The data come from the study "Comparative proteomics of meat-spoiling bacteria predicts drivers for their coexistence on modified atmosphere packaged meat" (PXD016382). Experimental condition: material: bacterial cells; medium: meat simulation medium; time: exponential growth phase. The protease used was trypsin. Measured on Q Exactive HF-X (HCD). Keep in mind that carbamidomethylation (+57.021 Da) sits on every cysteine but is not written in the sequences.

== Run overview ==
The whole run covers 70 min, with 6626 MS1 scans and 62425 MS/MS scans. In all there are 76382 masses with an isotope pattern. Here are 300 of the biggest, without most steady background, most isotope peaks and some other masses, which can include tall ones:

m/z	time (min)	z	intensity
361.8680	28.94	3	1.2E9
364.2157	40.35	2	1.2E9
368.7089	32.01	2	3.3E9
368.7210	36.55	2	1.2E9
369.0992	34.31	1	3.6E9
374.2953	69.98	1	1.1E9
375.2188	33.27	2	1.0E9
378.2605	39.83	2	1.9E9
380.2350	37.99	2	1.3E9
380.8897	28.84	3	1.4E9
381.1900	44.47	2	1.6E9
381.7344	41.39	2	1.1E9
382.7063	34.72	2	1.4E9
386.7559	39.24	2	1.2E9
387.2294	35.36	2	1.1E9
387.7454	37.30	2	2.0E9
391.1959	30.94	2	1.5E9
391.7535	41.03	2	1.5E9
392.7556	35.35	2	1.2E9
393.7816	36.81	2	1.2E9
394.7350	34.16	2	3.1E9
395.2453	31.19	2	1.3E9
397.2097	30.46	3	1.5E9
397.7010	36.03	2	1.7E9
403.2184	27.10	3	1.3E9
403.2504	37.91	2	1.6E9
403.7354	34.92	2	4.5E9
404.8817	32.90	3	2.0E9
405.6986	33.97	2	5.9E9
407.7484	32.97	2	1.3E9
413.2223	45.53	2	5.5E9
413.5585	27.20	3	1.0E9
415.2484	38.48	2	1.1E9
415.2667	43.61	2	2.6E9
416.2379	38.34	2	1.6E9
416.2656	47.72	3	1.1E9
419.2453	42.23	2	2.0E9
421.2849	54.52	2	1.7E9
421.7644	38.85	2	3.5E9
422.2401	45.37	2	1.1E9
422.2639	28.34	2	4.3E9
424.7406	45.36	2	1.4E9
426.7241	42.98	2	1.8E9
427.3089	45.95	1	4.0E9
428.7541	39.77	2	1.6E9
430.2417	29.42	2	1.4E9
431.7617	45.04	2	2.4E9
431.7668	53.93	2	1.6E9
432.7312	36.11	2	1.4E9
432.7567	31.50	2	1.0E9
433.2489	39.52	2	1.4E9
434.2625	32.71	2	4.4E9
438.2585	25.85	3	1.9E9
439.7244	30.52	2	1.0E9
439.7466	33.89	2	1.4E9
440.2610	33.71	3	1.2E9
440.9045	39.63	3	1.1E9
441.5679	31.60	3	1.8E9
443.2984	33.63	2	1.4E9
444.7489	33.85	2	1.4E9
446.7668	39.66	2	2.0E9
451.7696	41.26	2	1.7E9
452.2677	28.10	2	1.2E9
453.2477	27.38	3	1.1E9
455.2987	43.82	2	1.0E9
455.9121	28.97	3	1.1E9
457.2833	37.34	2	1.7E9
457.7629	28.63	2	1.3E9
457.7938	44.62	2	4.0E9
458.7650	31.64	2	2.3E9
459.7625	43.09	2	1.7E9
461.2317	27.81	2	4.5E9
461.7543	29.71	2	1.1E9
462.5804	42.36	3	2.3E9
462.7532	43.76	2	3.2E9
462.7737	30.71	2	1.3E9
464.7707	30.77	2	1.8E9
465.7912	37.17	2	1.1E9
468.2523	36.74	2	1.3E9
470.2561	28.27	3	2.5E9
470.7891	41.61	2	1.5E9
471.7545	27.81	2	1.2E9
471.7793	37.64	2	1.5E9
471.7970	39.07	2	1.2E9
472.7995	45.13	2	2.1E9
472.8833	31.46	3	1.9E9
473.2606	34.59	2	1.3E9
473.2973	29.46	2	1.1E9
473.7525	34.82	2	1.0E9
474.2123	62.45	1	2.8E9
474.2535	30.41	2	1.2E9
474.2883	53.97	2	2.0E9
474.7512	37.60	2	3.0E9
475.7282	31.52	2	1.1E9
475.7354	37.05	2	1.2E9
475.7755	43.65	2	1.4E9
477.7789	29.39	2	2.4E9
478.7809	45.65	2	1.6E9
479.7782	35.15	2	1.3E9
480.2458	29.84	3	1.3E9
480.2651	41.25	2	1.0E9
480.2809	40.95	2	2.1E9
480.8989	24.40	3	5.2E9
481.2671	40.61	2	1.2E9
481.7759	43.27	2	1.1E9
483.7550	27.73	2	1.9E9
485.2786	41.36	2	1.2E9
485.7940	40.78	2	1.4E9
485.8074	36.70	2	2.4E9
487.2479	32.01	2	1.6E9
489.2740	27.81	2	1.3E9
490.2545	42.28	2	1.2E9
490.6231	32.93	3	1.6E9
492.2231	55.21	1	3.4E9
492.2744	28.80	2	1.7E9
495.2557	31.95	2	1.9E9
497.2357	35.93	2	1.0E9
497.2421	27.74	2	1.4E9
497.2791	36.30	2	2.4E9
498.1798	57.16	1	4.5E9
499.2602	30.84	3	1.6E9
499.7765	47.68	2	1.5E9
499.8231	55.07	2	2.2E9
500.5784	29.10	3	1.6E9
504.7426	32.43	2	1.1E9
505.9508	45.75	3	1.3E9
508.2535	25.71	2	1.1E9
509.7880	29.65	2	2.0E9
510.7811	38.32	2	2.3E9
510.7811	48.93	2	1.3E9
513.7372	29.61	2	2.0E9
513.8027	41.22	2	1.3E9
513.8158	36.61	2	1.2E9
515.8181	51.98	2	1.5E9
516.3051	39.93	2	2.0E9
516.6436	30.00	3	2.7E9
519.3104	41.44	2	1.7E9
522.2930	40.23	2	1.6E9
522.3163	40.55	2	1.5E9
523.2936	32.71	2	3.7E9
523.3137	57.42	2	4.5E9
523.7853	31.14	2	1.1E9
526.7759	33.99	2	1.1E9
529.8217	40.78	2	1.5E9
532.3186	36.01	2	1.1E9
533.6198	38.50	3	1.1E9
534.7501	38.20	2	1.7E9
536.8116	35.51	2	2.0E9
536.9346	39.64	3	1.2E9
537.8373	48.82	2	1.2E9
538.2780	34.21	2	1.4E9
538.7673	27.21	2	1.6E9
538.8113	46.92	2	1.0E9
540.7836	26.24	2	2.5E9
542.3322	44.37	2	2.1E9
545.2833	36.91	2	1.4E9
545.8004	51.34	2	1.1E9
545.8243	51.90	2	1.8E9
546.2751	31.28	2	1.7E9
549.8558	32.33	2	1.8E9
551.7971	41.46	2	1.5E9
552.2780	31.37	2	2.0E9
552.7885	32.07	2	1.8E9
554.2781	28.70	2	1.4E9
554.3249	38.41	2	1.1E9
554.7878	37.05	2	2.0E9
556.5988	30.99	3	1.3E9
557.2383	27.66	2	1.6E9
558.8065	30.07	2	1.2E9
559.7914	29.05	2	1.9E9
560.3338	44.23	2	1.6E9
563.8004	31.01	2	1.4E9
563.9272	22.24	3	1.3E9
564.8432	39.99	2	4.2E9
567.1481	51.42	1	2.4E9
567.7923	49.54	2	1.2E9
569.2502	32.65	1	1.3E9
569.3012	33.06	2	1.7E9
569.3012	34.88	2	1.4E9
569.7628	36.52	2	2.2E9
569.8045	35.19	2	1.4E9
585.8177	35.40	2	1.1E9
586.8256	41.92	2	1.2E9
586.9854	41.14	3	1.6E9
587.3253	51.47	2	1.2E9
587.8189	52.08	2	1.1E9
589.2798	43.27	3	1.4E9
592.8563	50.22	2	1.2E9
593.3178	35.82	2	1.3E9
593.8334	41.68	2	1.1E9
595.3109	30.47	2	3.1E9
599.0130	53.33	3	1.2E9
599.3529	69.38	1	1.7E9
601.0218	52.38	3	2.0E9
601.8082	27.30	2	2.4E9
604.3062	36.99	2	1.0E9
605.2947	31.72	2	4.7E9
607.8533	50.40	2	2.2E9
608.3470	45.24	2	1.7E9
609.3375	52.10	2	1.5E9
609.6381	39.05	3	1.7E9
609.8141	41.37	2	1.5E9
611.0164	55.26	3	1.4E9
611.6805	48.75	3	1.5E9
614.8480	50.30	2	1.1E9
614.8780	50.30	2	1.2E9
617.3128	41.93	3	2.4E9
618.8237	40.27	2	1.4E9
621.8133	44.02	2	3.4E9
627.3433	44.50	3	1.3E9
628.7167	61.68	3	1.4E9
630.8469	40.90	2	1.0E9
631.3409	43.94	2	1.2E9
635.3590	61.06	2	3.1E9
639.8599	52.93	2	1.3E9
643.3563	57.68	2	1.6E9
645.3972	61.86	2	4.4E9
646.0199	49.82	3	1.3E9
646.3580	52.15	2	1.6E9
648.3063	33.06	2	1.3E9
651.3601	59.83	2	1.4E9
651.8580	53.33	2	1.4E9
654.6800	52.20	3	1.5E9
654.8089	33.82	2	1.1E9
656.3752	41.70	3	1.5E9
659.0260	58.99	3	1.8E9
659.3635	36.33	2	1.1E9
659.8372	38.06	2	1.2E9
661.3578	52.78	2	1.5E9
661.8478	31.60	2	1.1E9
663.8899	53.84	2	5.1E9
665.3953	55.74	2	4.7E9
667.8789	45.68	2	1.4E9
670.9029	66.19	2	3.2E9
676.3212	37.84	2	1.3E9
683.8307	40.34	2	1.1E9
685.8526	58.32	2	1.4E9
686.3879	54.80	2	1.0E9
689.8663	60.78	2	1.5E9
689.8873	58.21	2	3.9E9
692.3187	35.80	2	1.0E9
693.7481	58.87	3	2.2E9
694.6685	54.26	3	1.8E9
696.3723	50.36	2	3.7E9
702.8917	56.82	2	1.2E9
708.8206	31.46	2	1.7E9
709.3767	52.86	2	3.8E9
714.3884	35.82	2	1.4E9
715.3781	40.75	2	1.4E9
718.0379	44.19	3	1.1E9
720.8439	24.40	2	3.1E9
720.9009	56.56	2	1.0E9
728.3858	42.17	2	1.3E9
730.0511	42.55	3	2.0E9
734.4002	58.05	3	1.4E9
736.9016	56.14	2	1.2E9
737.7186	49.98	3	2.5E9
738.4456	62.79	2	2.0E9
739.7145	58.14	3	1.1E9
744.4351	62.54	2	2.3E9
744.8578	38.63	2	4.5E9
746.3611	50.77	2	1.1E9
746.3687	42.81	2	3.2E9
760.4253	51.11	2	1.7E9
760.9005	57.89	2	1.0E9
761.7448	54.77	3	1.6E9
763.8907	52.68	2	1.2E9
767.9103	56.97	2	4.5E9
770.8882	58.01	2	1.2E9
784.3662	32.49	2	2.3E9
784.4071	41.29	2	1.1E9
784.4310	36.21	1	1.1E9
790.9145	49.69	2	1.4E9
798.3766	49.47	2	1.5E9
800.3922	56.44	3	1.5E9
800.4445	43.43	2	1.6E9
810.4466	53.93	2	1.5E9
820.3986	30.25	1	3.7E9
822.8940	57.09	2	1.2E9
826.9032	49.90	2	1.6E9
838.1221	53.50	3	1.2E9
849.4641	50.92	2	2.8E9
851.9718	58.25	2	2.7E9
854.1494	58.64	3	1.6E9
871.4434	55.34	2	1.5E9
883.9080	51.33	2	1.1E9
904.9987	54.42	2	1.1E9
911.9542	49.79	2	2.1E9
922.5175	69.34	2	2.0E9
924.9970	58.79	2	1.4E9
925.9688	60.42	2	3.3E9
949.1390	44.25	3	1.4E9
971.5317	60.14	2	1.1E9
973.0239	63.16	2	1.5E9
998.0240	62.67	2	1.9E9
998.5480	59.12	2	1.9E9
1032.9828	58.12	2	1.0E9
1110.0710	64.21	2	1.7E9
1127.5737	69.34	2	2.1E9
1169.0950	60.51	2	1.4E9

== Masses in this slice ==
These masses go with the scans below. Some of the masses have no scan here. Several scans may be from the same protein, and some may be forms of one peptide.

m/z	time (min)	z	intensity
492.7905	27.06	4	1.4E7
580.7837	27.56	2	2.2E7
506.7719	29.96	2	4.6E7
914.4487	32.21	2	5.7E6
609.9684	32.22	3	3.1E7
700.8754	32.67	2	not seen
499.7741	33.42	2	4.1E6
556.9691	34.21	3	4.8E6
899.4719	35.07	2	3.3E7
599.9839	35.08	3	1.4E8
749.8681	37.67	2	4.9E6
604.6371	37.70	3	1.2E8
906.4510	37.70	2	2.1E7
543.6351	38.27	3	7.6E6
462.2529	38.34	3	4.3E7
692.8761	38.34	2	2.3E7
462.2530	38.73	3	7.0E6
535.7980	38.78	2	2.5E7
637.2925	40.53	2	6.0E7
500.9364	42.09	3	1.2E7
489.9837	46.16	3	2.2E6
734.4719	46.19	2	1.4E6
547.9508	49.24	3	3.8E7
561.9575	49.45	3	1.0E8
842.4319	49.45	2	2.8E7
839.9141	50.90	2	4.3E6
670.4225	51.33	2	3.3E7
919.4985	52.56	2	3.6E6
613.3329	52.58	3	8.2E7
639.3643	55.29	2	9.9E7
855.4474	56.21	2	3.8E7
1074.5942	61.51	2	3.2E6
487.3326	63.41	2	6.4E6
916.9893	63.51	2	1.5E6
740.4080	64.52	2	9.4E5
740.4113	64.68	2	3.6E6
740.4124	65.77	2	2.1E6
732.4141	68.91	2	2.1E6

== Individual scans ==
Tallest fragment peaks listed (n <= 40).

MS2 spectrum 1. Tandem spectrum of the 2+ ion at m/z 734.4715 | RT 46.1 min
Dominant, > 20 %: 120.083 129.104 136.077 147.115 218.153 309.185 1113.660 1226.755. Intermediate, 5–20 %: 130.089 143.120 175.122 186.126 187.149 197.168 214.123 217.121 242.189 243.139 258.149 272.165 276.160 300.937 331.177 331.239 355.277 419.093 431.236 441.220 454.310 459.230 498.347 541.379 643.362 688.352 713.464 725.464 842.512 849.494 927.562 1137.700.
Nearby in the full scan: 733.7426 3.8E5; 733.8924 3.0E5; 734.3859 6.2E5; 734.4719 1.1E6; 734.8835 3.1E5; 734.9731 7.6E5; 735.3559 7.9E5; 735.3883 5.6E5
Fragment annotation: y1-18 = 129.104; y1-17 = 130.089; y1 = 147.115; y2 = 218.153; b2 = 242.189; IGT internal = 272.165; y3 = 331.239; b3 = 355.277; y5 = 541.379; y7 = 713.464; prec-18^2+ = 725.464; y8 = 842.512; b9 = 927.562; y11 = 1113.660; b11 = 1137.700; y12 = 1226.755
Peptide matches:
1. KIIGTLETAPIIAK, 0.99
From: GNAT family N-acetyltransferase (RAK27_17445, A0AAW9JXU0)

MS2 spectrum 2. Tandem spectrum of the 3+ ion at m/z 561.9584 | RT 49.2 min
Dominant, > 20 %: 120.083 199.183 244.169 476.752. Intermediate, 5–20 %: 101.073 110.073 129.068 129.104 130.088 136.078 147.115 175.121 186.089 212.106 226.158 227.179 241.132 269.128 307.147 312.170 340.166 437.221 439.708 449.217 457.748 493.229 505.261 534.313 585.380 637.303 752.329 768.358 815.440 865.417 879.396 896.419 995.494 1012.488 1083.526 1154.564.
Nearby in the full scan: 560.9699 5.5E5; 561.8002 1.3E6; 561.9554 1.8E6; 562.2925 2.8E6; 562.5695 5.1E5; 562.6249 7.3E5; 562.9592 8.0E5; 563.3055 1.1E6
Fragment annotation: a2 = 101.073; imm. H = 110.073; imm. F = 120.083; b2 = 129.068; y1-18 = 129.104; y1-17 = 130.088; y1 = 147.115; b3 = 186.089; y2-18 = 226.158; y2 = 244.169; b4-18 = 269.128; b5-18 = 340.166; HALD internal = 437.221; y9 = 995.494
Peptide matches:
1. AGGTAAFIDAEHALDPK, 0.90
From: Protein RecA (recA, A0AAW9JZW8)

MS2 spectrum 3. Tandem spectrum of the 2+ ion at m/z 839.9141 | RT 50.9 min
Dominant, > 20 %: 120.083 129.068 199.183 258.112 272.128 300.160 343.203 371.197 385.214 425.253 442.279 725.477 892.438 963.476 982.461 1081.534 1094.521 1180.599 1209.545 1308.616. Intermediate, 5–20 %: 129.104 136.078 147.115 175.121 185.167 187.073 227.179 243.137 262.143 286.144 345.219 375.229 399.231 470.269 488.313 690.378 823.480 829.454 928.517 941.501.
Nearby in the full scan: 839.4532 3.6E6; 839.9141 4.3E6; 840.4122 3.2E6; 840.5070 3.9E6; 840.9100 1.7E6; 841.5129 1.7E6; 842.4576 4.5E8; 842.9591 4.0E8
Fragment annotation: b2 = 129.068; y1-18 = 129.104; y1 = 147.115; GE internal = 187.073; II-28 internal = 199.183; II internal = 227.179; EL internal = 243.137; b3 = 258.112; y2 = 262.143; GEL internal = 300.160; a4 = 343.203; b4 = 371.197; y3 = 375.229; GELV internal = 399.231; b5 = 470.269; y4 = 488.313; y6 = 690.378; y8 = 892.438; y9 = 963.476; y10 = 1094.521; y11 = 1209.545; y12 = 1308.616
Peptide matches:
1. AGELVDMASDSDIIDK, 0.90
From: Protein RecA (recA, A0AAW9JZW8)

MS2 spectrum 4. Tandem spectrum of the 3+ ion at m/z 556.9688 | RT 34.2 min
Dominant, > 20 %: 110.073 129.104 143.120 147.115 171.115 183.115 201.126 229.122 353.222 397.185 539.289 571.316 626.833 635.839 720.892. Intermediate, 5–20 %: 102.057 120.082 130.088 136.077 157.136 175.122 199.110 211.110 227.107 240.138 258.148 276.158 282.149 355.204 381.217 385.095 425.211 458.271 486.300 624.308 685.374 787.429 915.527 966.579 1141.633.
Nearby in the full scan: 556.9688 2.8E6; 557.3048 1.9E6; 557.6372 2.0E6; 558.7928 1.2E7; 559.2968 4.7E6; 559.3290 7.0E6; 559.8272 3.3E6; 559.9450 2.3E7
Fragment annotation: a1 = 102.057; y1-18 = 129.104; y1-17 = 130.088; VA-28 internal = 143.120; y1 = 147.115; VA internal = 171.115; EP-28 internal = 199.110; a2 = 201.126; b2-18 = 211.110; EP internal = 227.107; b2 = 229.122; y2-18 = 258.148; y2 = 276.158; b3-18 = 282.149; PEK internal = 355.204; b4-18 = 381.217; y8^2+ = 458.271; y4 = 486.300; y10^2+ = 571.316; y11-18^2+ = 626.833; y11^2+ = 635.839; y12^2+ = 685.374; y13^2+ = 720.892; y7 = 787.429; y8 = 915.527; y10 = 1141.633
Peptide matches:
1. EVAVEPEKTEAPIEK, 0.99
From: Protein RecA (recA, A0AAW9JZW8)

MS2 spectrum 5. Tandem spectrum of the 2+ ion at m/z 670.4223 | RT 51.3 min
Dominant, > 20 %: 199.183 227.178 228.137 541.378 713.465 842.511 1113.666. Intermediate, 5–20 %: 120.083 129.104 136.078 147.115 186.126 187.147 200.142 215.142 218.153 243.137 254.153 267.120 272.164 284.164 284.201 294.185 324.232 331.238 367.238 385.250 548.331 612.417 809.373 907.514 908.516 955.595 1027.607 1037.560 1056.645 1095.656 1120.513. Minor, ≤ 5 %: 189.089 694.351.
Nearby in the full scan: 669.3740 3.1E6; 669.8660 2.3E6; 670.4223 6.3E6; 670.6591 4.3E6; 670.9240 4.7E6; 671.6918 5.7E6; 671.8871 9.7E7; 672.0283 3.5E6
Relative to scan 1, this peptide measures about 128.10 Da lighter. Shared peaks include that scan's y1, y2, y3, y5, y7, y8 and y11. Shifted by that mass: scan 1's b3 to 227.178 (b2 here).
Fragment annotation: y1-18 = 129.104; y1 = 147.115; TL-28 internal = 187.147; a2 = 199.183; y2-18 = 200.142; TL internal = 215.142; y2 = 218.153; b2 = 227.178; LE internal = 243.137; IGT-18 internal = 254.153; IGT internal = 272.164; b3 = 284.201; PII internal = 324.232; y3 = 331.238; b4-18 = 367.238; b4 = 385.250; y5 = 541.378; y11-18^2+ = 548.331; y6 = 612.417; y7 = 713.465; y8 = 842.511; y9 = 955.595; y10 = 1056.645; y11-18 = 1095.656; y11 = 1113.666
Peptide matches:
1. IIGTLETAPIIAK, 0.99
From: GNAT family N-acetyltransferase (RAK27_17445, A0AAW9JXU0)

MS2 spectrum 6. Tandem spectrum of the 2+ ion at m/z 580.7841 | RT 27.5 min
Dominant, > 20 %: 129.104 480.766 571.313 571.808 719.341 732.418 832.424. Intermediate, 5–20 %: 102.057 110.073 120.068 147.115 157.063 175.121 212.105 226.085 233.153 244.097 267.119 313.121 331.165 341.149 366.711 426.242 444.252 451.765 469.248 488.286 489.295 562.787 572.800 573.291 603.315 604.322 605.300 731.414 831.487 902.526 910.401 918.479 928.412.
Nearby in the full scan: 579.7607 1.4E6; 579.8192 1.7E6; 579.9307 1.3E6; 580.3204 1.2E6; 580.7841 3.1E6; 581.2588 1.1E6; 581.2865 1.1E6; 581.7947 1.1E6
Fragment annotation: a1 = 102.057; y1 = 120.068; b2-18 = 226.085; y2 = 233.153; b2 = 244.097; b3-18 = 313.121; y5 = 573.291; b8-18 = 910.401; b8 = 928.412
Peptide matches:
1. ENSEKPNELT, 0.90
From: GNAT family N-acetyltransferase (RAK27_17445, A0AAW9JXU0)

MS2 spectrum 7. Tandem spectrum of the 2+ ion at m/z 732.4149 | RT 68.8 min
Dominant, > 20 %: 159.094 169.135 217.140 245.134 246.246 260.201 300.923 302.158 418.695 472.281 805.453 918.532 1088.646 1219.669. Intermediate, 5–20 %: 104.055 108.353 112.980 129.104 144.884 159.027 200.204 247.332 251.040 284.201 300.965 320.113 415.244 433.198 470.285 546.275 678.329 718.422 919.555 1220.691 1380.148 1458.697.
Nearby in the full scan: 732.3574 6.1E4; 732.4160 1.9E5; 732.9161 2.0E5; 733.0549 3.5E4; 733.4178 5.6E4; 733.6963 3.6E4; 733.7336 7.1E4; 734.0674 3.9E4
Fragment annotation: imm. M = 104.055; y1-18 = 129.104; a2 = 217.140; b2 = 245.134; y2 = 260.201; GLL internal = 284.201; MGL internal = 302.158; MMG internal = 320.113; MGLL internal = 415.244; b4 = 433.198; y4 = 472.281; y6 = 718.422; y7 = 805.453; y8 = 918.532; y10 = 1088.646
Peptide matches:
1. IMMGLLSFVPDLK, 0.99
From: GNAT family N-acetyltransferase (RAK27_17445, A0AAW9JXU0)

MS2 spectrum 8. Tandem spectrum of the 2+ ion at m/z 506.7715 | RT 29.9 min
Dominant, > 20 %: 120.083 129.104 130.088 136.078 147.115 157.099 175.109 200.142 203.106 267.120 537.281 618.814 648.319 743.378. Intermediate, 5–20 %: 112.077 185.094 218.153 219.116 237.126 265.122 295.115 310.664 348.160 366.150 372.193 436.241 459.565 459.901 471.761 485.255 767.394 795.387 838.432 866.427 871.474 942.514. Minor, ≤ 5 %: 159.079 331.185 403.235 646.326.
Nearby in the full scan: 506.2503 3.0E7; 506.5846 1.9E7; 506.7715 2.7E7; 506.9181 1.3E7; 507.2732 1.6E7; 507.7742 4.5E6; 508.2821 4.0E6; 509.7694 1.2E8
Fragment annotation: imm. F = 120.083; y1-18 = 129.104; y1-17 = 130.088; imm. Y = 136.078; y1 = 147.115; y2-18 = 200.142; y2 = 218.153; b4 = 485.255; b5 = 648.319; a6 = 767.394; b6 = 795.387; a7 = 838.432; b7 = 866.427
Peptide matches:
1. VRDNYFAK, 0.99
From: Protein RecA (recA, A0AAW9JZW8)

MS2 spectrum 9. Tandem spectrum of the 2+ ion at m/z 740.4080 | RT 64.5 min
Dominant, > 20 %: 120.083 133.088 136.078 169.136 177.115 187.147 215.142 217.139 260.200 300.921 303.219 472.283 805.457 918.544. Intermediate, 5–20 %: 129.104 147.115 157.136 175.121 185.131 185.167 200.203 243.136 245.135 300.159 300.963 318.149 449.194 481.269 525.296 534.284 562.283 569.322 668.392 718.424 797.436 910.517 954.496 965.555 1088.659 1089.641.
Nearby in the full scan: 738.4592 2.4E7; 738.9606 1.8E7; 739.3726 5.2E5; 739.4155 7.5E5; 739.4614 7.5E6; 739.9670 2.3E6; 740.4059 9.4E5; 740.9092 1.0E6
Against scan 7, the neutral mass is about 15.99 Da heavier. The peaks in common include scan 7's b2, y2, y4, y6, y7, y8 and y10. Shifted by that mass: that scan's b4 to 449.194.
Fragment annotation: imm. F = 120.083; y1-18 = 129.104; y1 = 147.115; a2 = 217.139; b2 = 245.135; y2 = 260.200; b4 = 449.194; y4 = 472.283; a5 = 534.284; b5 = 562.283; y6 = 718.424; y7 = 805.457; y8 = 918.544; y10 = 1088.659
Peptide matches:
1. IMM[Oxidation]GLLSFVPDLK, 0.99
From: GNAT family N-acetyltransferase (RAK27_17445, A0AAW9JXU0)

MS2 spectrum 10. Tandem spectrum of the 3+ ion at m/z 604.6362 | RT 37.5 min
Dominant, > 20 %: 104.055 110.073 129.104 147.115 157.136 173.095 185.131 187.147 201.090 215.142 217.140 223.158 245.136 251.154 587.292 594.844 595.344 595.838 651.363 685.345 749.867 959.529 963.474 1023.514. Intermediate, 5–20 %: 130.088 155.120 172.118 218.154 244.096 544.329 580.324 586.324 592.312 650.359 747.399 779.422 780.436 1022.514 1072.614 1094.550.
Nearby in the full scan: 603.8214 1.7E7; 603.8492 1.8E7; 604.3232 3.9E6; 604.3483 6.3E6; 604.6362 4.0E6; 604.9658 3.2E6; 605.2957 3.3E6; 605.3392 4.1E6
Fragment annotation: imm. M = 104.055; imm. H = 110.073; a2 = 173.095; b2 = 201.090; y5 = 544.329; y11^2+ = 592.312; y13^2+ = 685.345; y14^2+ = 749.867
Peptide matches:
1. AEIEGEMGQSHVGLQAR, 0.90
From: Protein RecA (recA, A0AAW9JZW8)

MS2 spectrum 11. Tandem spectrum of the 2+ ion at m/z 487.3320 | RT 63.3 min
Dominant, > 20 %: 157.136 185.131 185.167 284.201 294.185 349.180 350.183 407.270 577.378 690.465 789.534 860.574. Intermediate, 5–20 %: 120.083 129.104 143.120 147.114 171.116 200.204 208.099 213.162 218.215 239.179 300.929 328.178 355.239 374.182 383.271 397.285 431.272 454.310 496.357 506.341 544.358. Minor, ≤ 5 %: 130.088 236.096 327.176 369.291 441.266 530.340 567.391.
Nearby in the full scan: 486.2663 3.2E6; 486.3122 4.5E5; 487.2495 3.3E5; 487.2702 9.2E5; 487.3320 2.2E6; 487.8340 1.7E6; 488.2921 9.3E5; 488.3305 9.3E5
Fragment annotation: imm. F = 120.083; y1-18 = 129.104; y1-17 = 130.088; AV-28 internal = 143.120; y1 = 147.114; a2 = 157.136; AV internal = 171.116; b2 = 185.131; VL-28 internal = 185.167; VL internal = 213.162; b3 = 284.201; y2 = 294.185; AVLA internal = 355.239; a4 = 369.291; VLAV internal = 383.271; b4 = 397.285; y3 = 407.270; AVLF internal = 431.272; y4 = 506.341; b6 = 567.391; y5 = 577.378; y6 = 690.465; y7 = 789.534; y8 = 860.574
Peptide matches:
1. LAVLAVLFK, 0.99
From: Carbonic anhydrase (RAK27_12085, A0AAW9K5C5)

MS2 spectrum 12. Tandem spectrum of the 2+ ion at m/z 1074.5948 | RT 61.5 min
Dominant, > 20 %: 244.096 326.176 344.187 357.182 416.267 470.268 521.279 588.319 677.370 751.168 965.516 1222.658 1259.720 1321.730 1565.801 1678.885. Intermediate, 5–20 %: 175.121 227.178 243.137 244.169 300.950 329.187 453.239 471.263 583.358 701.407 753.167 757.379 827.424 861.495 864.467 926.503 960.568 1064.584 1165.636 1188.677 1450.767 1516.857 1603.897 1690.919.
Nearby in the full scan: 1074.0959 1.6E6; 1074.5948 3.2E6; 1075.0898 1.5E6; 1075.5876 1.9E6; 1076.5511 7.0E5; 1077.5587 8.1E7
Fragment annotation: b2 = 243.137; y2 = 244.169; b3-18 = 326.176; GSIA internal = 329.187; b3 = 344.187; y5 = 521.279; y7 = 677.370; b8-18 = 757.379; y9 = 861.495; y10 = 960.568; y12 = 1188.677; y13 = 1259.720; y16 = 1516.857; y17 = 1603.897; y18 = 1690.919
Peptide matches:
1. IETISSGSIALDVALGVGGYPK as its M+1 isotope, 0.99
From: Protein RecA (recA, A0AAW9JZW8)

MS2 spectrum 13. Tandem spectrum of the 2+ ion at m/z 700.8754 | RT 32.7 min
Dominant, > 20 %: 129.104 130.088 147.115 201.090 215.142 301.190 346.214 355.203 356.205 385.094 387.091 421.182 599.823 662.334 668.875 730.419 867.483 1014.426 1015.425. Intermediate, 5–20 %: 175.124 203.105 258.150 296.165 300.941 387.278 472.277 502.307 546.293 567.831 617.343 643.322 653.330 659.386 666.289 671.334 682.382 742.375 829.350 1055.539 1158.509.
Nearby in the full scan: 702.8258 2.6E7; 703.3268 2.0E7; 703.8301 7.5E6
Fragment annotation: y1-18 = 129.104; y1-17 = 130.088; y1 = 147.115; b2 = 203.105; y2-17 = 258.150; y3 = 346.214; b4 = 421.182; y5 = 546.293; y11^2+ = 599.823; y6 = 659.386; prec-64^2+ = 668.875; b6 = 671.334; y7 = 730.419; b7 = 742.375; y8 = 867.483; b10 = 1055.539
Peptide matches:
1. TTM[Oxidation]ALHAIAEAQK, 0.99
From: Protein RecA (recA, A0AAW9JZW8)

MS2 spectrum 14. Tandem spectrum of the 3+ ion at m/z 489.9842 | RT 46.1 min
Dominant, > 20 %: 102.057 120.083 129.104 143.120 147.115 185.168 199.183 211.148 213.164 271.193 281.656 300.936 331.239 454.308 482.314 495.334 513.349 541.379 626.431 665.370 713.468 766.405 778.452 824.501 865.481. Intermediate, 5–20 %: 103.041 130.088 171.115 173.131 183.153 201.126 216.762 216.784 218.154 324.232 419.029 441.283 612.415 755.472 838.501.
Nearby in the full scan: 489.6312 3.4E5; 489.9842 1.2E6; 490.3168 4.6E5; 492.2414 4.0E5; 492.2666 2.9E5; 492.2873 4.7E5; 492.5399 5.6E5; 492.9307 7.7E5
Same neutral mass as scan 1, in a different charge state and at about the same time. Shared peaks include that scan's y1, y2, y3, y5 and y7.
Fragment annotation: imm. E = 102.057; y1-18 = 129.104; y1-17 = 130.088; y1 = 147.115; y2-17 = 201.126; y2 = 218.154; y5^2+ = 271.193; PII internal = 324.232; y3 = 331.239; b5-18 = 495.334; b5 = 513.349; y5 = 541.379; y6 = 612.415; b6 = 626.431; y7 = 713.468; b7 = 755.472; y8-18 = 824.501
Peptide matches:
1. KIIGTLETAPIIAK, 0.99
From: GNAT family N-acetyltransferase (RAK27_17445, A0AAW9JXU0)

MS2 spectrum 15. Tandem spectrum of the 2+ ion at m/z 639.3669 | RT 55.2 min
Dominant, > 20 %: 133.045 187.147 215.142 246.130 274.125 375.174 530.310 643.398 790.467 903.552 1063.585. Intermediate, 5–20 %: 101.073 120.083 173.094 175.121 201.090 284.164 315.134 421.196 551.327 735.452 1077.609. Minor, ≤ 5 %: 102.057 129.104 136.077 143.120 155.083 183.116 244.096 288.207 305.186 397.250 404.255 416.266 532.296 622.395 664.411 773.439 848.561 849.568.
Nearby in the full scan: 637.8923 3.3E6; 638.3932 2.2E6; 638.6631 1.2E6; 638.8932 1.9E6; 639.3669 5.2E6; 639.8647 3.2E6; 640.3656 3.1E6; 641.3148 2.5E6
Fragment annotation: imm. Q = 101.073; imm. F = 120.083; imm. C(cam) = 133.045; y1 = 175.121; a2 = 187.147; b2 = 215.142; IC-28 internal = 246.130; IC internal = 274.125; y2 = 288.207; b3 = 375.174; y3 = 416.266; CIF internal = 421.196; y4 = 530.310; y8^2+ = 532.296; y5 = 643.398; y6-17 = 773.439; y6 = 790.467; y7 = 903.552; y8 = 1063.585
Peptide matches:
1. TICIFINQIR, 0.99
From: Protein RecA (recA, A0AAW9JZW8)

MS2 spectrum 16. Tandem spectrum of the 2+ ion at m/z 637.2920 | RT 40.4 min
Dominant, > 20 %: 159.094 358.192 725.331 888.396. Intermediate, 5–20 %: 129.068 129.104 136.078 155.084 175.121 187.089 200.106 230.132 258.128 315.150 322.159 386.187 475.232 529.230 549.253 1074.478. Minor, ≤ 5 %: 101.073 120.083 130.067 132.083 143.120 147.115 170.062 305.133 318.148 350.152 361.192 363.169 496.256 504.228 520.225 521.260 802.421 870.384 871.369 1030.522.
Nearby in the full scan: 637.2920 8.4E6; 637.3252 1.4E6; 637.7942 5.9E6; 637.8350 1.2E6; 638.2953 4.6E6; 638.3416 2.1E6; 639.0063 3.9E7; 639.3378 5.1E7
Fragment annotation: a2 = 101.073; b2 = 129.068; imm. Y = 136.078; imm. W = 159.094; y1 = 175.121; b3 = 200.106; AW-28 internal = 230.132; AW internal = 258.128; GAW internal = 315.150; WY-28 internal = 322.159; WY internal = 350.152; a4 = 358.192; y3 = 361.192; y6^2+ = 363.169; b4 = 386.187; y4 = 475.232; a5 = 521.260; y8-17^2+ = 529.230; b5 = 549.253; y6 = 725.331; y7-18 = 870.384; y7-17 = 871.369; y7 = 888.396; y8 = 1074.478
Peptide matches:
1. AGAWYSYNGER, 0.99
From: Protein RecA (recA, A0AAW9JZW8)

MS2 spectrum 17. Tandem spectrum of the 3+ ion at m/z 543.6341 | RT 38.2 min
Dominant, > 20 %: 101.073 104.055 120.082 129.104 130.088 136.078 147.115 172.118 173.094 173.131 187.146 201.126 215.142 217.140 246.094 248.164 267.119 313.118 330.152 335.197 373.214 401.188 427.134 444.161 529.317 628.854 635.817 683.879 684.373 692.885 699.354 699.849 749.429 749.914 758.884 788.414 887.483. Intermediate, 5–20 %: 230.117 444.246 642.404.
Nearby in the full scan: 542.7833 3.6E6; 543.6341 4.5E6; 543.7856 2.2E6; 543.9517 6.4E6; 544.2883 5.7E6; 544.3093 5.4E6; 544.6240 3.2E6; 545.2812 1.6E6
Fragment annotation: imm. Q = 101.073; imm. M = 104.055; y1-18 = 129.104; y1-17 = 130.088; y1 = 147.115; a2 = 217.140; y4 = 529.317; y10^2+ = 628.854; y5 = 642.404; y11-18^2+ = 683.879; y11-17^2+ = 684.373; y11^2+ = 692.885; y12^2+ = 749.429
Peptide matches:
1. MLQELDEKLPERK, 0.99
From: GNAT family N-acetyltransferase (RAK27_17445, A0AAW9JXU0)

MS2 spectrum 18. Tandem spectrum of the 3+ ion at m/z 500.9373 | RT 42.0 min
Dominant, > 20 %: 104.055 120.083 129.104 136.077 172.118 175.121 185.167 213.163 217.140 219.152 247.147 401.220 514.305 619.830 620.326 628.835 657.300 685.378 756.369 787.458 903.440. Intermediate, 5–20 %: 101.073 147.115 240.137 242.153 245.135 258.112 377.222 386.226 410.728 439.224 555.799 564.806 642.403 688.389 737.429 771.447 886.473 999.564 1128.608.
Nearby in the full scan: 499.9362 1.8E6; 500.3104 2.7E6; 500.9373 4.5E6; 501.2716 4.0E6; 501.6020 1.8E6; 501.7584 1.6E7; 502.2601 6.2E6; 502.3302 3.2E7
Relative to scan 17, the neutral mass is about 128.09 Da lighter. Moved by the same mass, divided by the ion's charge: that scan's y4 to 401.220 (y3 here), y5 to 514.305 (y4 here), y10^2+ to 564.806 (y9^2+ here), y11^2+ to 628.835 (y10^2+ here), y12^2+ to 685.378 (y11^2+ here).
Fragment annotation: imm. Q = 101.073; imm. M = 104.055; y1 = 175.121; a2 = 217.140; LQ internal = 242.153; b2 = 245.135; QE internal = 258.112; y6-18^2+ = 377.222; y6^2+ = 386.226; y3 = 401.220; y4 = 514.305; y9-18^2+ = 555.799; y9^2+ = 564.806; y10-18^2+ = 619.830; y10-17^2+ = 620.326; y10^2+ = 628.835; y5 = 642.403; y11^2+ = 685.378; y6 = 771.447; y7 = 886.473; y8 = 999.564; y9 = 1128.608
Peptide matches:
1. MLQELDEKLPER, 0.99
From: GNAT family N-acetyltransferase (RAK27_17445, A0AAW9JXU0)
Probable co-eluting peptide: VFVSMYEK, charge 2, m/z 501.76; its peaks: y1 = 147.115; b2 = 247.147; y3 = 439.224; y5 = 657.300; y6 = 756.369; y7 = 903.440

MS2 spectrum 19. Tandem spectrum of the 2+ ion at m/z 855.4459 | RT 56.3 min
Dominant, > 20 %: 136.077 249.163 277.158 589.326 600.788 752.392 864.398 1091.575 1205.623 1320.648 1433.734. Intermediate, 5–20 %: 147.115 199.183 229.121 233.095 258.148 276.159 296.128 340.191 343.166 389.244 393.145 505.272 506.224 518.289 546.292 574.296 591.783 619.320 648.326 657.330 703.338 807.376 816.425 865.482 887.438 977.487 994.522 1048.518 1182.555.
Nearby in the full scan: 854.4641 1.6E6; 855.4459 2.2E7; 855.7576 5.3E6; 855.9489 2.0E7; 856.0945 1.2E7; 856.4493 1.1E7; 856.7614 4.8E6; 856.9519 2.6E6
Fragment annotation: imm. Y = 136.077; y1 = 147.115; LD internal = 229.121; a2 = 249.163; y2-18 = 258.148; y2 = 276.159; b2 = 277.158; PEL internal = 340.191; LDN internal = 343.166; y3 = 389.244; b4 = 505.272; y4 = 518.289; y9^2+ = 546.292; PELYA internal = 574.296; y5 = 589.326; b5 = 619.320; PELYAE internal = 703.338; y6 = 752.392; y7 = 865.482; y8-17 = 977.487; y8 = 994.522; y9 = 1091.575; y10 = 1205.623; y11 = 1320.648; y12 = 1433.734
Peptide matches:
1. YLLDNPELYAEIEK, 0.99
From: Protein RecA (recA, A0AAW9JZW8)

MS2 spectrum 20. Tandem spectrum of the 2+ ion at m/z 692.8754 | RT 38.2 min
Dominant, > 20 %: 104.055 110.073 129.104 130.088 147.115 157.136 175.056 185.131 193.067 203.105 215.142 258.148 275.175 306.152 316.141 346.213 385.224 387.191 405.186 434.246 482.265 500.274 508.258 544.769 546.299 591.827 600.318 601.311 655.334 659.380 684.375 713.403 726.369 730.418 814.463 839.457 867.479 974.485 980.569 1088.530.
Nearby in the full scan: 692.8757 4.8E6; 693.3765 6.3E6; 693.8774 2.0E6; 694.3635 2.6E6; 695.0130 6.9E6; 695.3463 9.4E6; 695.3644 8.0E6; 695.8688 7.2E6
Against scan 13, this peptide measures about 16.00 Da lighter. Recurring here: scan 13's b2, y1, y3, y5, y6, y7 and y8. Moved by the same mass, divided by the ion's charge: scan 13's b4 to 405.186, b6 to 655.334, b7 to 726.369, y11^2+ to 591.827.
Fragment annotation: imm. M = 104.055; imm. H = 110.073; y1-18 = 129.104; y1-17 = 130.088; y1 = 147.115; AL-28 internal = 157.136; AL internal = 185.131; b2 = 203.105; y2-17 = 258.148; y2 = 275.175; a3 = 306.152; b3-18 = 316.141; y3 = 346.213; b4 = 405.186; y8^2+ = 434.246; y5 = 546.299; y11^2+ = 591.827; b6 = 655.334; y6 = 659.380; b7 = 726.369; y7 = 730.418; b8 = 839.457; y8 = 867.479; y9 = 980.569
Peptide matches:
1. TTMALHAIAEAQK, 0.99
From: Protein RecA (recA, A0AAW9JZW8)

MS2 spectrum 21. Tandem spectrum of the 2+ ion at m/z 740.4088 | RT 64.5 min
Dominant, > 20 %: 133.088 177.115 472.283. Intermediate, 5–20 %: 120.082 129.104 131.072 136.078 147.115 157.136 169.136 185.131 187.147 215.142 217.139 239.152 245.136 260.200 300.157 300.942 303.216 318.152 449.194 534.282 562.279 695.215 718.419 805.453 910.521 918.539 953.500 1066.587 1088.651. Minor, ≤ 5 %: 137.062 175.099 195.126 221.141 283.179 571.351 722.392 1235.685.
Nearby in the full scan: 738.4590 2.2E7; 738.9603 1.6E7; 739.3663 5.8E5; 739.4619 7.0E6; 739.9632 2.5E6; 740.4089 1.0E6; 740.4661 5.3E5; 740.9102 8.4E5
The same precursor as scan 9 and at about the same time. Shared peaks include that scan's b5, y1, y2, y4, y6, y7, y8 and y10.
Fragment annotation: imm. F = 120.082; y1-18 = 129.104; y1 = 147.115; a2 = 217.139; b2 = 245.136; y2 = 260.200; M[Oxidation]GL internal = 318.152; b4 = 449.194; y4 = 472.283; a5 = 534.282; b5 = 562.279; y5 = 571.351; y6 = 718.419; y7 = 805.453; y8 = 918.539; y10 = 1088.651; y11 = 1235.685
Peptide matches:
1. IMM[Oxidation]GLLSFVPDLK, 0.99
From: GNAT family N-acetyltransferase (RAK27_17445, A0AAW9JXU0)

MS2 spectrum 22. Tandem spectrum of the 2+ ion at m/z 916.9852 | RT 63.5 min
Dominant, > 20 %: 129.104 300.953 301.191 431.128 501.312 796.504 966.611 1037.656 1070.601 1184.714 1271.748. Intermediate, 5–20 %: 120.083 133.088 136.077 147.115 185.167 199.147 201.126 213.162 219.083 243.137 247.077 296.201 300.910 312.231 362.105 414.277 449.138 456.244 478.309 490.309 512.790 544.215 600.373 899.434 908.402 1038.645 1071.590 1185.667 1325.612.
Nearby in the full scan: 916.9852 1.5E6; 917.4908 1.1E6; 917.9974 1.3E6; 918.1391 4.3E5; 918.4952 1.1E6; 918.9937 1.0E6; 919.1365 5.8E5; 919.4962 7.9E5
Fragment annotation: imm. F = 120.083; y1-18 = 129.104; y1 = 147.115; VV internal = 199.147; SL internal = 201.126; a2 = 219.083; b2 = 247.077; PVV internal = 296.201; y3 = 301.191; b3 = 362.105; y4 = 414.277; b4-18 = 431.128; b4 = 449.138; y5 = 501.312; b5-18 = 544.215; y6 = 600.373; y8 = 796.504; y10 = 966.611; y11 = 1037.656; y12 = 1184.714; y13 = 1271.748
Peptide matches:
1. DMDSLSFAGIPVVSLPGK, 0.90
From: YafY family protein (RAK27_09435, A0AAW9K331)

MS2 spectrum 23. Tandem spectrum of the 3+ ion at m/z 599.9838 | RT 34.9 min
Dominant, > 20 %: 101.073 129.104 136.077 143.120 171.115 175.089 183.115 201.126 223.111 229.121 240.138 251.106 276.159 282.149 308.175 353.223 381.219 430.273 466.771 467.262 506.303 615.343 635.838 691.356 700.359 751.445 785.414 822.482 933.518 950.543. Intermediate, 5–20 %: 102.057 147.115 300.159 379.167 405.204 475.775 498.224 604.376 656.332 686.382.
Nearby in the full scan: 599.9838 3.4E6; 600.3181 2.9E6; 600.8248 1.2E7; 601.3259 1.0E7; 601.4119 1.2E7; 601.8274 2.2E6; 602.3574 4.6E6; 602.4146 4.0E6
Against scan 4, the neutral mass is about 129.04 Da heavier. The peaks in common include that scan's b2. Moved by the same mass, divided by the ion's charge: scan 4's y1 to 276.159 (y2 here), y2 to 405.204 (y3 here), y4 to 615.343 (y5 here), y10^2+ to 635.838 (y11^2+ here), y11^2+ to 700.359 (y12^2+ here).
Fragment annotation: a1 = 102.057; a2 = 201.126; b2 = 229.121; y2 = 276.159; b3-18 = 282.149; b3 = 300.159; y5^2+ = 308.175; b4-18 = 381.219; y3 = 405.204; y5 = 615.343; y11^2+ = 635.838; PEKTEA internal = 656.332; y6 = 686.382; y12-18^2+ = 691.356; y12^2+ = 700.359; y14^2+ = 785.414
Peptide matches:
1. EVAVEPEKTEAPIEKE, 0.99
From: Protein RecA (recA, A0AAW9JZW8)
Probable co-eluting peptide: SYQAFSEIKK, charge 2, m/z 600.82; its peaks: y1 = 147.115; b2 = 251.106; b3 = 379.167; y5 = 604.376; y6 = 751.445; y7 = 822.482; y8 = 950.543

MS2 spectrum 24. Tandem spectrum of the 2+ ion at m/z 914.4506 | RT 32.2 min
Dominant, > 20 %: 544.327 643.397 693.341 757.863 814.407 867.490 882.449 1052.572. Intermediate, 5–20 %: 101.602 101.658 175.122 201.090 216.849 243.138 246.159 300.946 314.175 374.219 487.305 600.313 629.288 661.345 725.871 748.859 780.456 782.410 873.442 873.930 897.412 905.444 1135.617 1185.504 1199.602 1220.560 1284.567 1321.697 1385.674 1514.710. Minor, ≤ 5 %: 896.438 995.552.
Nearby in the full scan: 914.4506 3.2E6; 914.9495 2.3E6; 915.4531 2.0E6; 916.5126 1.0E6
Relative to scan 10, the neutral mass is about 16.00 Da heavier. Shared peaks include that scan's b2 and y5. Moved by the same mass, divided by the ion's charge: scan 10's y11^2+ to 600.313, y13^2+ to 693.341, y14^2+ to 757.863.
Fragment annotation: y1 = 175.122; b2 = 201.090; EI internal = 243.138; y2 = 246.159; b3 = 314.175; y3 = 374.219; y4 = 487.305; y5 = 544.327; y11^2+ = 600.313; b6 = 629.288; y6 = 643.397; y13-64^2+ = 661.345; y13^2+ = 693.341; y14-18^2+ = 748.859; y14^2+ = 757.863; y7 = 780.456; y15-64^2+ = 782.410; y15^2+ = 814.407; y8 = 867.490; prec-64^2+ = 882.449; b9-64 = 897.412; prec-18^2+ = 905.444; y9 = 995.552; y10 = 1052.572; y11-64 = 1135.617; b11 = 1185.504; y11 = 1199.602; b12 = 1284.567; y13 = 1385.674; y14 = 1514.710
Peptide matches:
1. AEIEGEM[Oxidation]GQSHVGLQAR, 0.99
From: Protein RecA (recA, A0AAW9JZW8)

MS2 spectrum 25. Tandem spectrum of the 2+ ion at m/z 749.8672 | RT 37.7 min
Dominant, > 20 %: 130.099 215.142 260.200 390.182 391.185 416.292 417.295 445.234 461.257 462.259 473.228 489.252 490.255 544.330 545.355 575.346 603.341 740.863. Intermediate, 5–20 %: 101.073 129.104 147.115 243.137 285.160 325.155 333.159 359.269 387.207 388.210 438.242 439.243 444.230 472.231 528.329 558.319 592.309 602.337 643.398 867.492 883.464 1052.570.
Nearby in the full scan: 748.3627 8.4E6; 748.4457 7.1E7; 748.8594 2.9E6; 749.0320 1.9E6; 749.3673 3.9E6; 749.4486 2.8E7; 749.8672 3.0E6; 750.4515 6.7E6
Compared with scan 24, this peptide measures about 329.17 Da lighter. Shared peaks include scan 24's y5, y6, y8 and y10.
Fragment annotation: imm. Q = 101.073; y5 = 544.330; y11^2+ = 592.309; y6 = 643.398; prec-18^2+ = 740.863; y8 = 867.492; y10 = 1052.570
Peptide matches:
1. EGEMGQSHVGLQAR, 0.80
2. something else, 0.20
From: Protein RecA (recA, A0AAW9JZW8), if the peptide is right

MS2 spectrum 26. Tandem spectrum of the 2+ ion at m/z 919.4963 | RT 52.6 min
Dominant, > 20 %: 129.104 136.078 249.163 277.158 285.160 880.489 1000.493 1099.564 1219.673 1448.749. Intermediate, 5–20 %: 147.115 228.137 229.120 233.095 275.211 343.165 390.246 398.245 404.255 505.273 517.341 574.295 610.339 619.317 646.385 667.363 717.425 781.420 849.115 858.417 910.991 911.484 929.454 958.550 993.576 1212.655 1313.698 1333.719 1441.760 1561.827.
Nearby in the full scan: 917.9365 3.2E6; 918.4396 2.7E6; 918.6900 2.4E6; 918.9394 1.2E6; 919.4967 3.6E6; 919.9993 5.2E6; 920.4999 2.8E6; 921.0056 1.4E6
Relative to scan 19, the neutral mass is about 128.10 Da heavier. Shared peaks include that scan's b2, b4, b5 and y1. Moved by the same mass: scan 19's y2 to 404.255 (y3 here), y3 to 517.341 (y4 here), y4 to 646.385 (y5 here), y5 to 717.425 (y6 here), y6 to 880.489 (y7 here).
Fragment annotation: y1-18 = 129.104; imm. Y = 136.078; y1 = 147.115; LD internal = 229.120; a2 = 249.163; y2 = 275.211; b2 = 277.158; LDN internal = 343.165; b3 = 390.246; y3 = 404.255; b4 = 505.273; y4 = 517.341; PELYA internal = 574.295; y10^2+ = 610.339; b5 = 619.317; y5 = 646.385; y11^2+ = 667.363; y6 = 717.425; y13^2+ = 781.420; y7 = 880.489; y8 = 993.576; y10 = 1219.673; y11 = 1333.719; y12 = 1448.749; y13 = 1561.827
Peptide matches:
1. YLLDNPELYAEIEKK, 0.99
From: Protein RecA (recA, A0AAW9JZW8)
Probable co-eluting peptide: NLGIQTIVAATESGHTAR, charge 2, m/z 920.01; its peaks: b2 = 228.137; b3 = 285.160; b4 = 398.245; y8 = 858.417; y9 = 929.454; y10 = 1000.493; y11 = 1099.564; y12 = 1212.655; y13 = 1313.698; y14 = 1441.760

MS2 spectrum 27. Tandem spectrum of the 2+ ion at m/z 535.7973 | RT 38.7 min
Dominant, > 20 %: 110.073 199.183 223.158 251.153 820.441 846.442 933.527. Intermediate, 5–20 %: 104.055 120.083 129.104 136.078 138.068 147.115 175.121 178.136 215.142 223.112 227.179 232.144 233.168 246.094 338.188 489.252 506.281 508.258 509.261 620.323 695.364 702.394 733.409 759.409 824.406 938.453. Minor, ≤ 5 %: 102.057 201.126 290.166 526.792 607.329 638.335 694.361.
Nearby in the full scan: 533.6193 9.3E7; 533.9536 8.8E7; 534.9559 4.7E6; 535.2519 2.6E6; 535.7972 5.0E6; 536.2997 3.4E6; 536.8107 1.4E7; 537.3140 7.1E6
Fragment annotation: imm. H = 110.073; imm. F = 120.083; y1 = 175.121; IS internal = 201.126; a2 = 223.158; b2 = 251.153; b3 = 338.188; y4-17 = 489.252; y4 = 506.281; prec-18^2+ = 526.792; y5 = 620.323; y6 = 733.409; y7 = 820.441; y8 = 933.527
Peptide matches:
1. HISINPSFR, 0.99
From: GNAT family N-acetyltransferase (RAK27_17445, A0AAW9JXU0)

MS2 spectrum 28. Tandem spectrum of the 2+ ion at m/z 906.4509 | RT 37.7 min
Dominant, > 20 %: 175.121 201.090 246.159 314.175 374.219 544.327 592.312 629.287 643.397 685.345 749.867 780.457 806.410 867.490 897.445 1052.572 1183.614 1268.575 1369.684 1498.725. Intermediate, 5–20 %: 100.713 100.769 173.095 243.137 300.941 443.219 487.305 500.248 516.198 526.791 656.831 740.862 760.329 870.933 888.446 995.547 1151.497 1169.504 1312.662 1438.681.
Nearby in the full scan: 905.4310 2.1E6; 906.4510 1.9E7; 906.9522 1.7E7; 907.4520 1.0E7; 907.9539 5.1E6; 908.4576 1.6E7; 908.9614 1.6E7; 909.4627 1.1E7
Same neutral mass as scan 10, at another charge and at about the same time. Recurring here: scan 10's b2, y5, y11^2+, y13^2+ and y14^2+.
Fragment annotation: a2 = 173.095; y1 = 175.121; b2 = 201.090; EI internal = 243.137; y2 = 246.159; b3 = 314.175; y3 = 374.219; b4 = 443.219; y4 = 487.305; y10^2+ = 526.791; y5 = 544.327; y11^2+ = 592.312; b6 = 629.287; y6 = 643.397; y12^2+ = 656.831; y13^2+ = 685.345; y14-18^2+ = 740.862; y14^2+ = 749.867; b7 = 760.329; y7 = 780.457; y15^2+ = 806.410; y8 = 867.490; y16^2+ = 870.933; prec-18^2+ = 897.445; y9 = 995.547; y10 = 1052.572; b11-18 = 1151.497; b11 = 1169.504; y11 = 1183.614; b12 = 1268.575; y12 = 1312.662; y13 = 1369.684; b14 = 1438.681; y14 = 1498.725
Peptide matches:
1. AEIEGEMGQSHVGLQAR, 0.99
From: Protein RecA (recA, A0AAW9JZW8)

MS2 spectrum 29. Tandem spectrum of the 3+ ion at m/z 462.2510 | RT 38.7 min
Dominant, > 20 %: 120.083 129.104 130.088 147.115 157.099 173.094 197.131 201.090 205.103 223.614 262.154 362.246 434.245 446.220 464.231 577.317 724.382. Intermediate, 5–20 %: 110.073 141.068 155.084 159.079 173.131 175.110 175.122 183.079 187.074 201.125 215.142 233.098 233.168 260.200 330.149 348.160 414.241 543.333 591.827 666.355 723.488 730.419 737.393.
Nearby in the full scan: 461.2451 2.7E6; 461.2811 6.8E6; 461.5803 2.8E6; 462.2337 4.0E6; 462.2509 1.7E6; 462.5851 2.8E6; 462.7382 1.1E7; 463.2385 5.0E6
The same neutral mass as scan 20, at another charge and at about the same time. Recurring here: that scan's y1, y7, y8^2+ and y11^2+.
Fragment annotation: imm. H = 110.073; y1-17 = 130.088; y1 = 147.115; a2 = 175.110; y8^2+ = 434.245; y11^2+ = 591.827; y7 = 730.419
Peptide matches:
1. TTMALHAIAEAQK, 0.90
From: Protein RecA (recA, A0AAW9JZW8)

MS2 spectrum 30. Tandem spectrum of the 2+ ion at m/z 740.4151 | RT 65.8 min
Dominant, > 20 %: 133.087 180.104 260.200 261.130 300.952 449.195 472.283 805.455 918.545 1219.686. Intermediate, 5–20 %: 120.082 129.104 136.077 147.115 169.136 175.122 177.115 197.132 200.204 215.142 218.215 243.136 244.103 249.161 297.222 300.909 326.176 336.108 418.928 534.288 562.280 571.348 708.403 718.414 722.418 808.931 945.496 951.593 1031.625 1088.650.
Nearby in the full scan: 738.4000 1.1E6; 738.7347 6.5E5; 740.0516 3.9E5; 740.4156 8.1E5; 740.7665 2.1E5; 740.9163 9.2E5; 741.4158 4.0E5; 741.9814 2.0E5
The same precursor as scan 21. A modification may sit on another residue here, which would move the fragments between the two sites. Recurring here: that scan's b5, y1, y2, y4, y5, y7, y8 and y10.
Fragment annotation: imm. F = 120.082; y1-18 = 129.104; y1 = 147.115; b2-64 = 197.132; y2 = 260.200; b2 = 261.130; PDL internal = 326.176; M[Oxidation]MG internal = 336.108; b4 = 449.195; y4 = 472.283; a5 = 534.288; b5 = 562.280; y5 = 571.348; y7 = 805.455; y8 = 918.545; y9 = 1031.625; y10 = 1088.650; y11 = 1219.686
Peptide matches:
1. IM[Oxidation]MGLLSFVPDLK, 0.99
From: GNAT family N-acetyltransferase (RAK27_17445, A0AAW9JXU0)

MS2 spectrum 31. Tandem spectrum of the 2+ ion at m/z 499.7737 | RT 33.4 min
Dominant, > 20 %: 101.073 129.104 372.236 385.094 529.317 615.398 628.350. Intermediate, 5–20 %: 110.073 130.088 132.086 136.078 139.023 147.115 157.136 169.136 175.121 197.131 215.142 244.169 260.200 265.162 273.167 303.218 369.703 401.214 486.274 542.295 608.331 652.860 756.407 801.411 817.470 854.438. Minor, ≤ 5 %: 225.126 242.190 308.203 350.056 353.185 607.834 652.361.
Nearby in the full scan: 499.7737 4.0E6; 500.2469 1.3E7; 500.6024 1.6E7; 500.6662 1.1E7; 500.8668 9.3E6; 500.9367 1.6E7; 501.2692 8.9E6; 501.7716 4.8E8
Fragment annotation: y1 = 175.121; a2 = 215.142; b2-18 = 225.126; b3-18 = 353.185; y6-18^2+ = 369.703; y5 = 628.350; y6 = 756.407
Peptide matches:
1. EIQPLNER, 0.90
From: Carbonic anhydrase (RAK27_12085, A0AAW9K5C5)

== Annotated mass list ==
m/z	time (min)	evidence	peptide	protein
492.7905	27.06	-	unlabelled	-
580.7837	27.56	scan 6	ENSEKPNELT	GNAT family N-acetyltransferase (A0AAW9JXU0)
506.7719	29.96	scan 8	VRDNYFAK	recA
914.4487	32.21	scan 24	AEIEGEM[Oxidation]GQSHVGLQAR	recA
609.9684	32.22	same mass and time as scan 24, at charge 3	AEIEGEM[Oxidation]GQSHVGLQAR	recA
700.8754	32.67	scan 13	TTM[Oxidation]ALHAIAEAQK	recA
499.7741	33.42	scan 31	EIQPLNER	Carbonic anhydrase (A0AAW9K5C5)
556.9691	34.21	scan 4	EVAVEPEKTEAPIEK	recA
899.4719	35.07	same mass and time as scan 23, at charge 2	EVAVEPEKTEAPIEKE	recA
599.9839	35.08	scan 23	EVAVEPEKTEAPIEKE	recA
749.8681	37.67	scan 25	EGEMGQSHVGLQAR (uncertain)	recA, if the peptide is right
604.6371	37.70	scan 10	AEIEGEMGQSHVGLQAR	recA
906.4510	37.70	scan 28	AEIEGEMGQSHVGLQAR	recA
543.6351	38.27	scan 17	MLQELDEKLPERK	GNAT family N-acetyltransferase (A0AAW9JXU0)
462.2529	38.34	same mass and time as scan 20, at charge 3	TTMALHAIAEAQK	recA
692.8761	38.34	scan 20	TTMALHAIAEAQK	recA
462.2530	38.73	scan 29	TTMALHAIAEAQK	recA
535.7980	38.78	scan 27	HISINPSFR	GNAT family N-acetyltransferase (A0AAW9JXU0)
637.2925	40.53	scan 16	AGAWYSYNGER	recA
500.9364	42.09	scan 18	MLQELDEKLPER	GNAT family N-acetyltransferase (A0AAW9JXU0)
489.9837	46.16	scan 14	KIIGTLETAPIIAK	GNAT family N-acetyltransferase (A0AAW9JXU0)
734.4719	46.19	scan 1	KIIGTLETAPIIAK	GNAT family N-acetyltransferase (A0AAW9JXU0)
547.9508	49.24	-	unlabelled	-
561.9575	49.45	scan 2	AGGTAAFIDAEHALDPK	recA
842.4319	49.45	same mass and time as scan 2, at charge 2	AGGTAAFIDAEHALDPK	recA
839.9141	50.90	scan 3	AGELVDMASDSDIIDK	recA
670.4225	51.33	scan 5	IIGTLETAPIIAK	GNAT family N-acetyltransferase (A0AAW9JXU0)
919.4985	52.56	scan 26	YLLDNPELYAEIEKK	recA
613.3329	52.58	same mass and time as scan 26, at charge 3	YLLDNPELYAEIEKK	recA
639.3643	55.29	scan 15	TICIFINQIR	recA
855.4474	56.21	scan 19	YLLDNPELYAEIEK	recA
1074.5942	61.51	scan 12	IETISSGSIALDVALGVGGYPK as its M+1 isotope	recA
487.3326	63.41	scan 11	LAVLAVLFK	Carbonic anhydrase (A0AAW9K5C5)
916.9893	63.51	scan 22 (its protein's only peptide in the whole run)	DMDSLSFAGIPVVSLPGK	YafY family protein (A0AAW9K331) (rests on one peptide)
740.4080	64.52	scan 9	IMM[Oxidation]GLLSFVPDLK	GNAT family N-acetyltransferase (A0AAW9JXU0)
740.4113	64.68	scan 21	IMM[Oxidation]GLLSFVPDLK	GNAT family N-acetyltransferase (A0AAW9JXU0)
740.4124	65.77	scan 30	IM[Oxidation]MGLLSFVPDLK	GNAT family N-acetyltransferase (A0AAW9JXU0)
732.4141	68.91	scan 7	IMMGLLSFVPDLK	GNAT family N-acetyltransferase (A0AAW9JXU0)

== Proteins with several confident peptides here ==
- Scans 1, 5, 6, 7, 9, 14, 17, 18, 21, 27 and 30: 7 peptides of GNAT family N-acetyltransferase (RAK27_17445, A0AAW9JXU0). These scans cover residues 12-24, 72-80, 88-113 and 119-128 of its 128 residues.
- Scans 2, 3, 4, 8, 10, 12, 13, 15, 16, 19, 20, 23, 24, 26, 28 and 29: 12 peptides of Protein RecA (recA, A0AAW9JZW8). These scans cover residues 36-57, 72-101, 152-168, 186-195, 270-296 and 307-345 of its 345 residues. Scan 25 may belong here too.
- Scans 11 and 31: 2 peptides of Carbonic anhydrase (RAK27_12085, A0AAW9K5C5). These scans cover residues 148-156 and 240-247 of its 255 residues.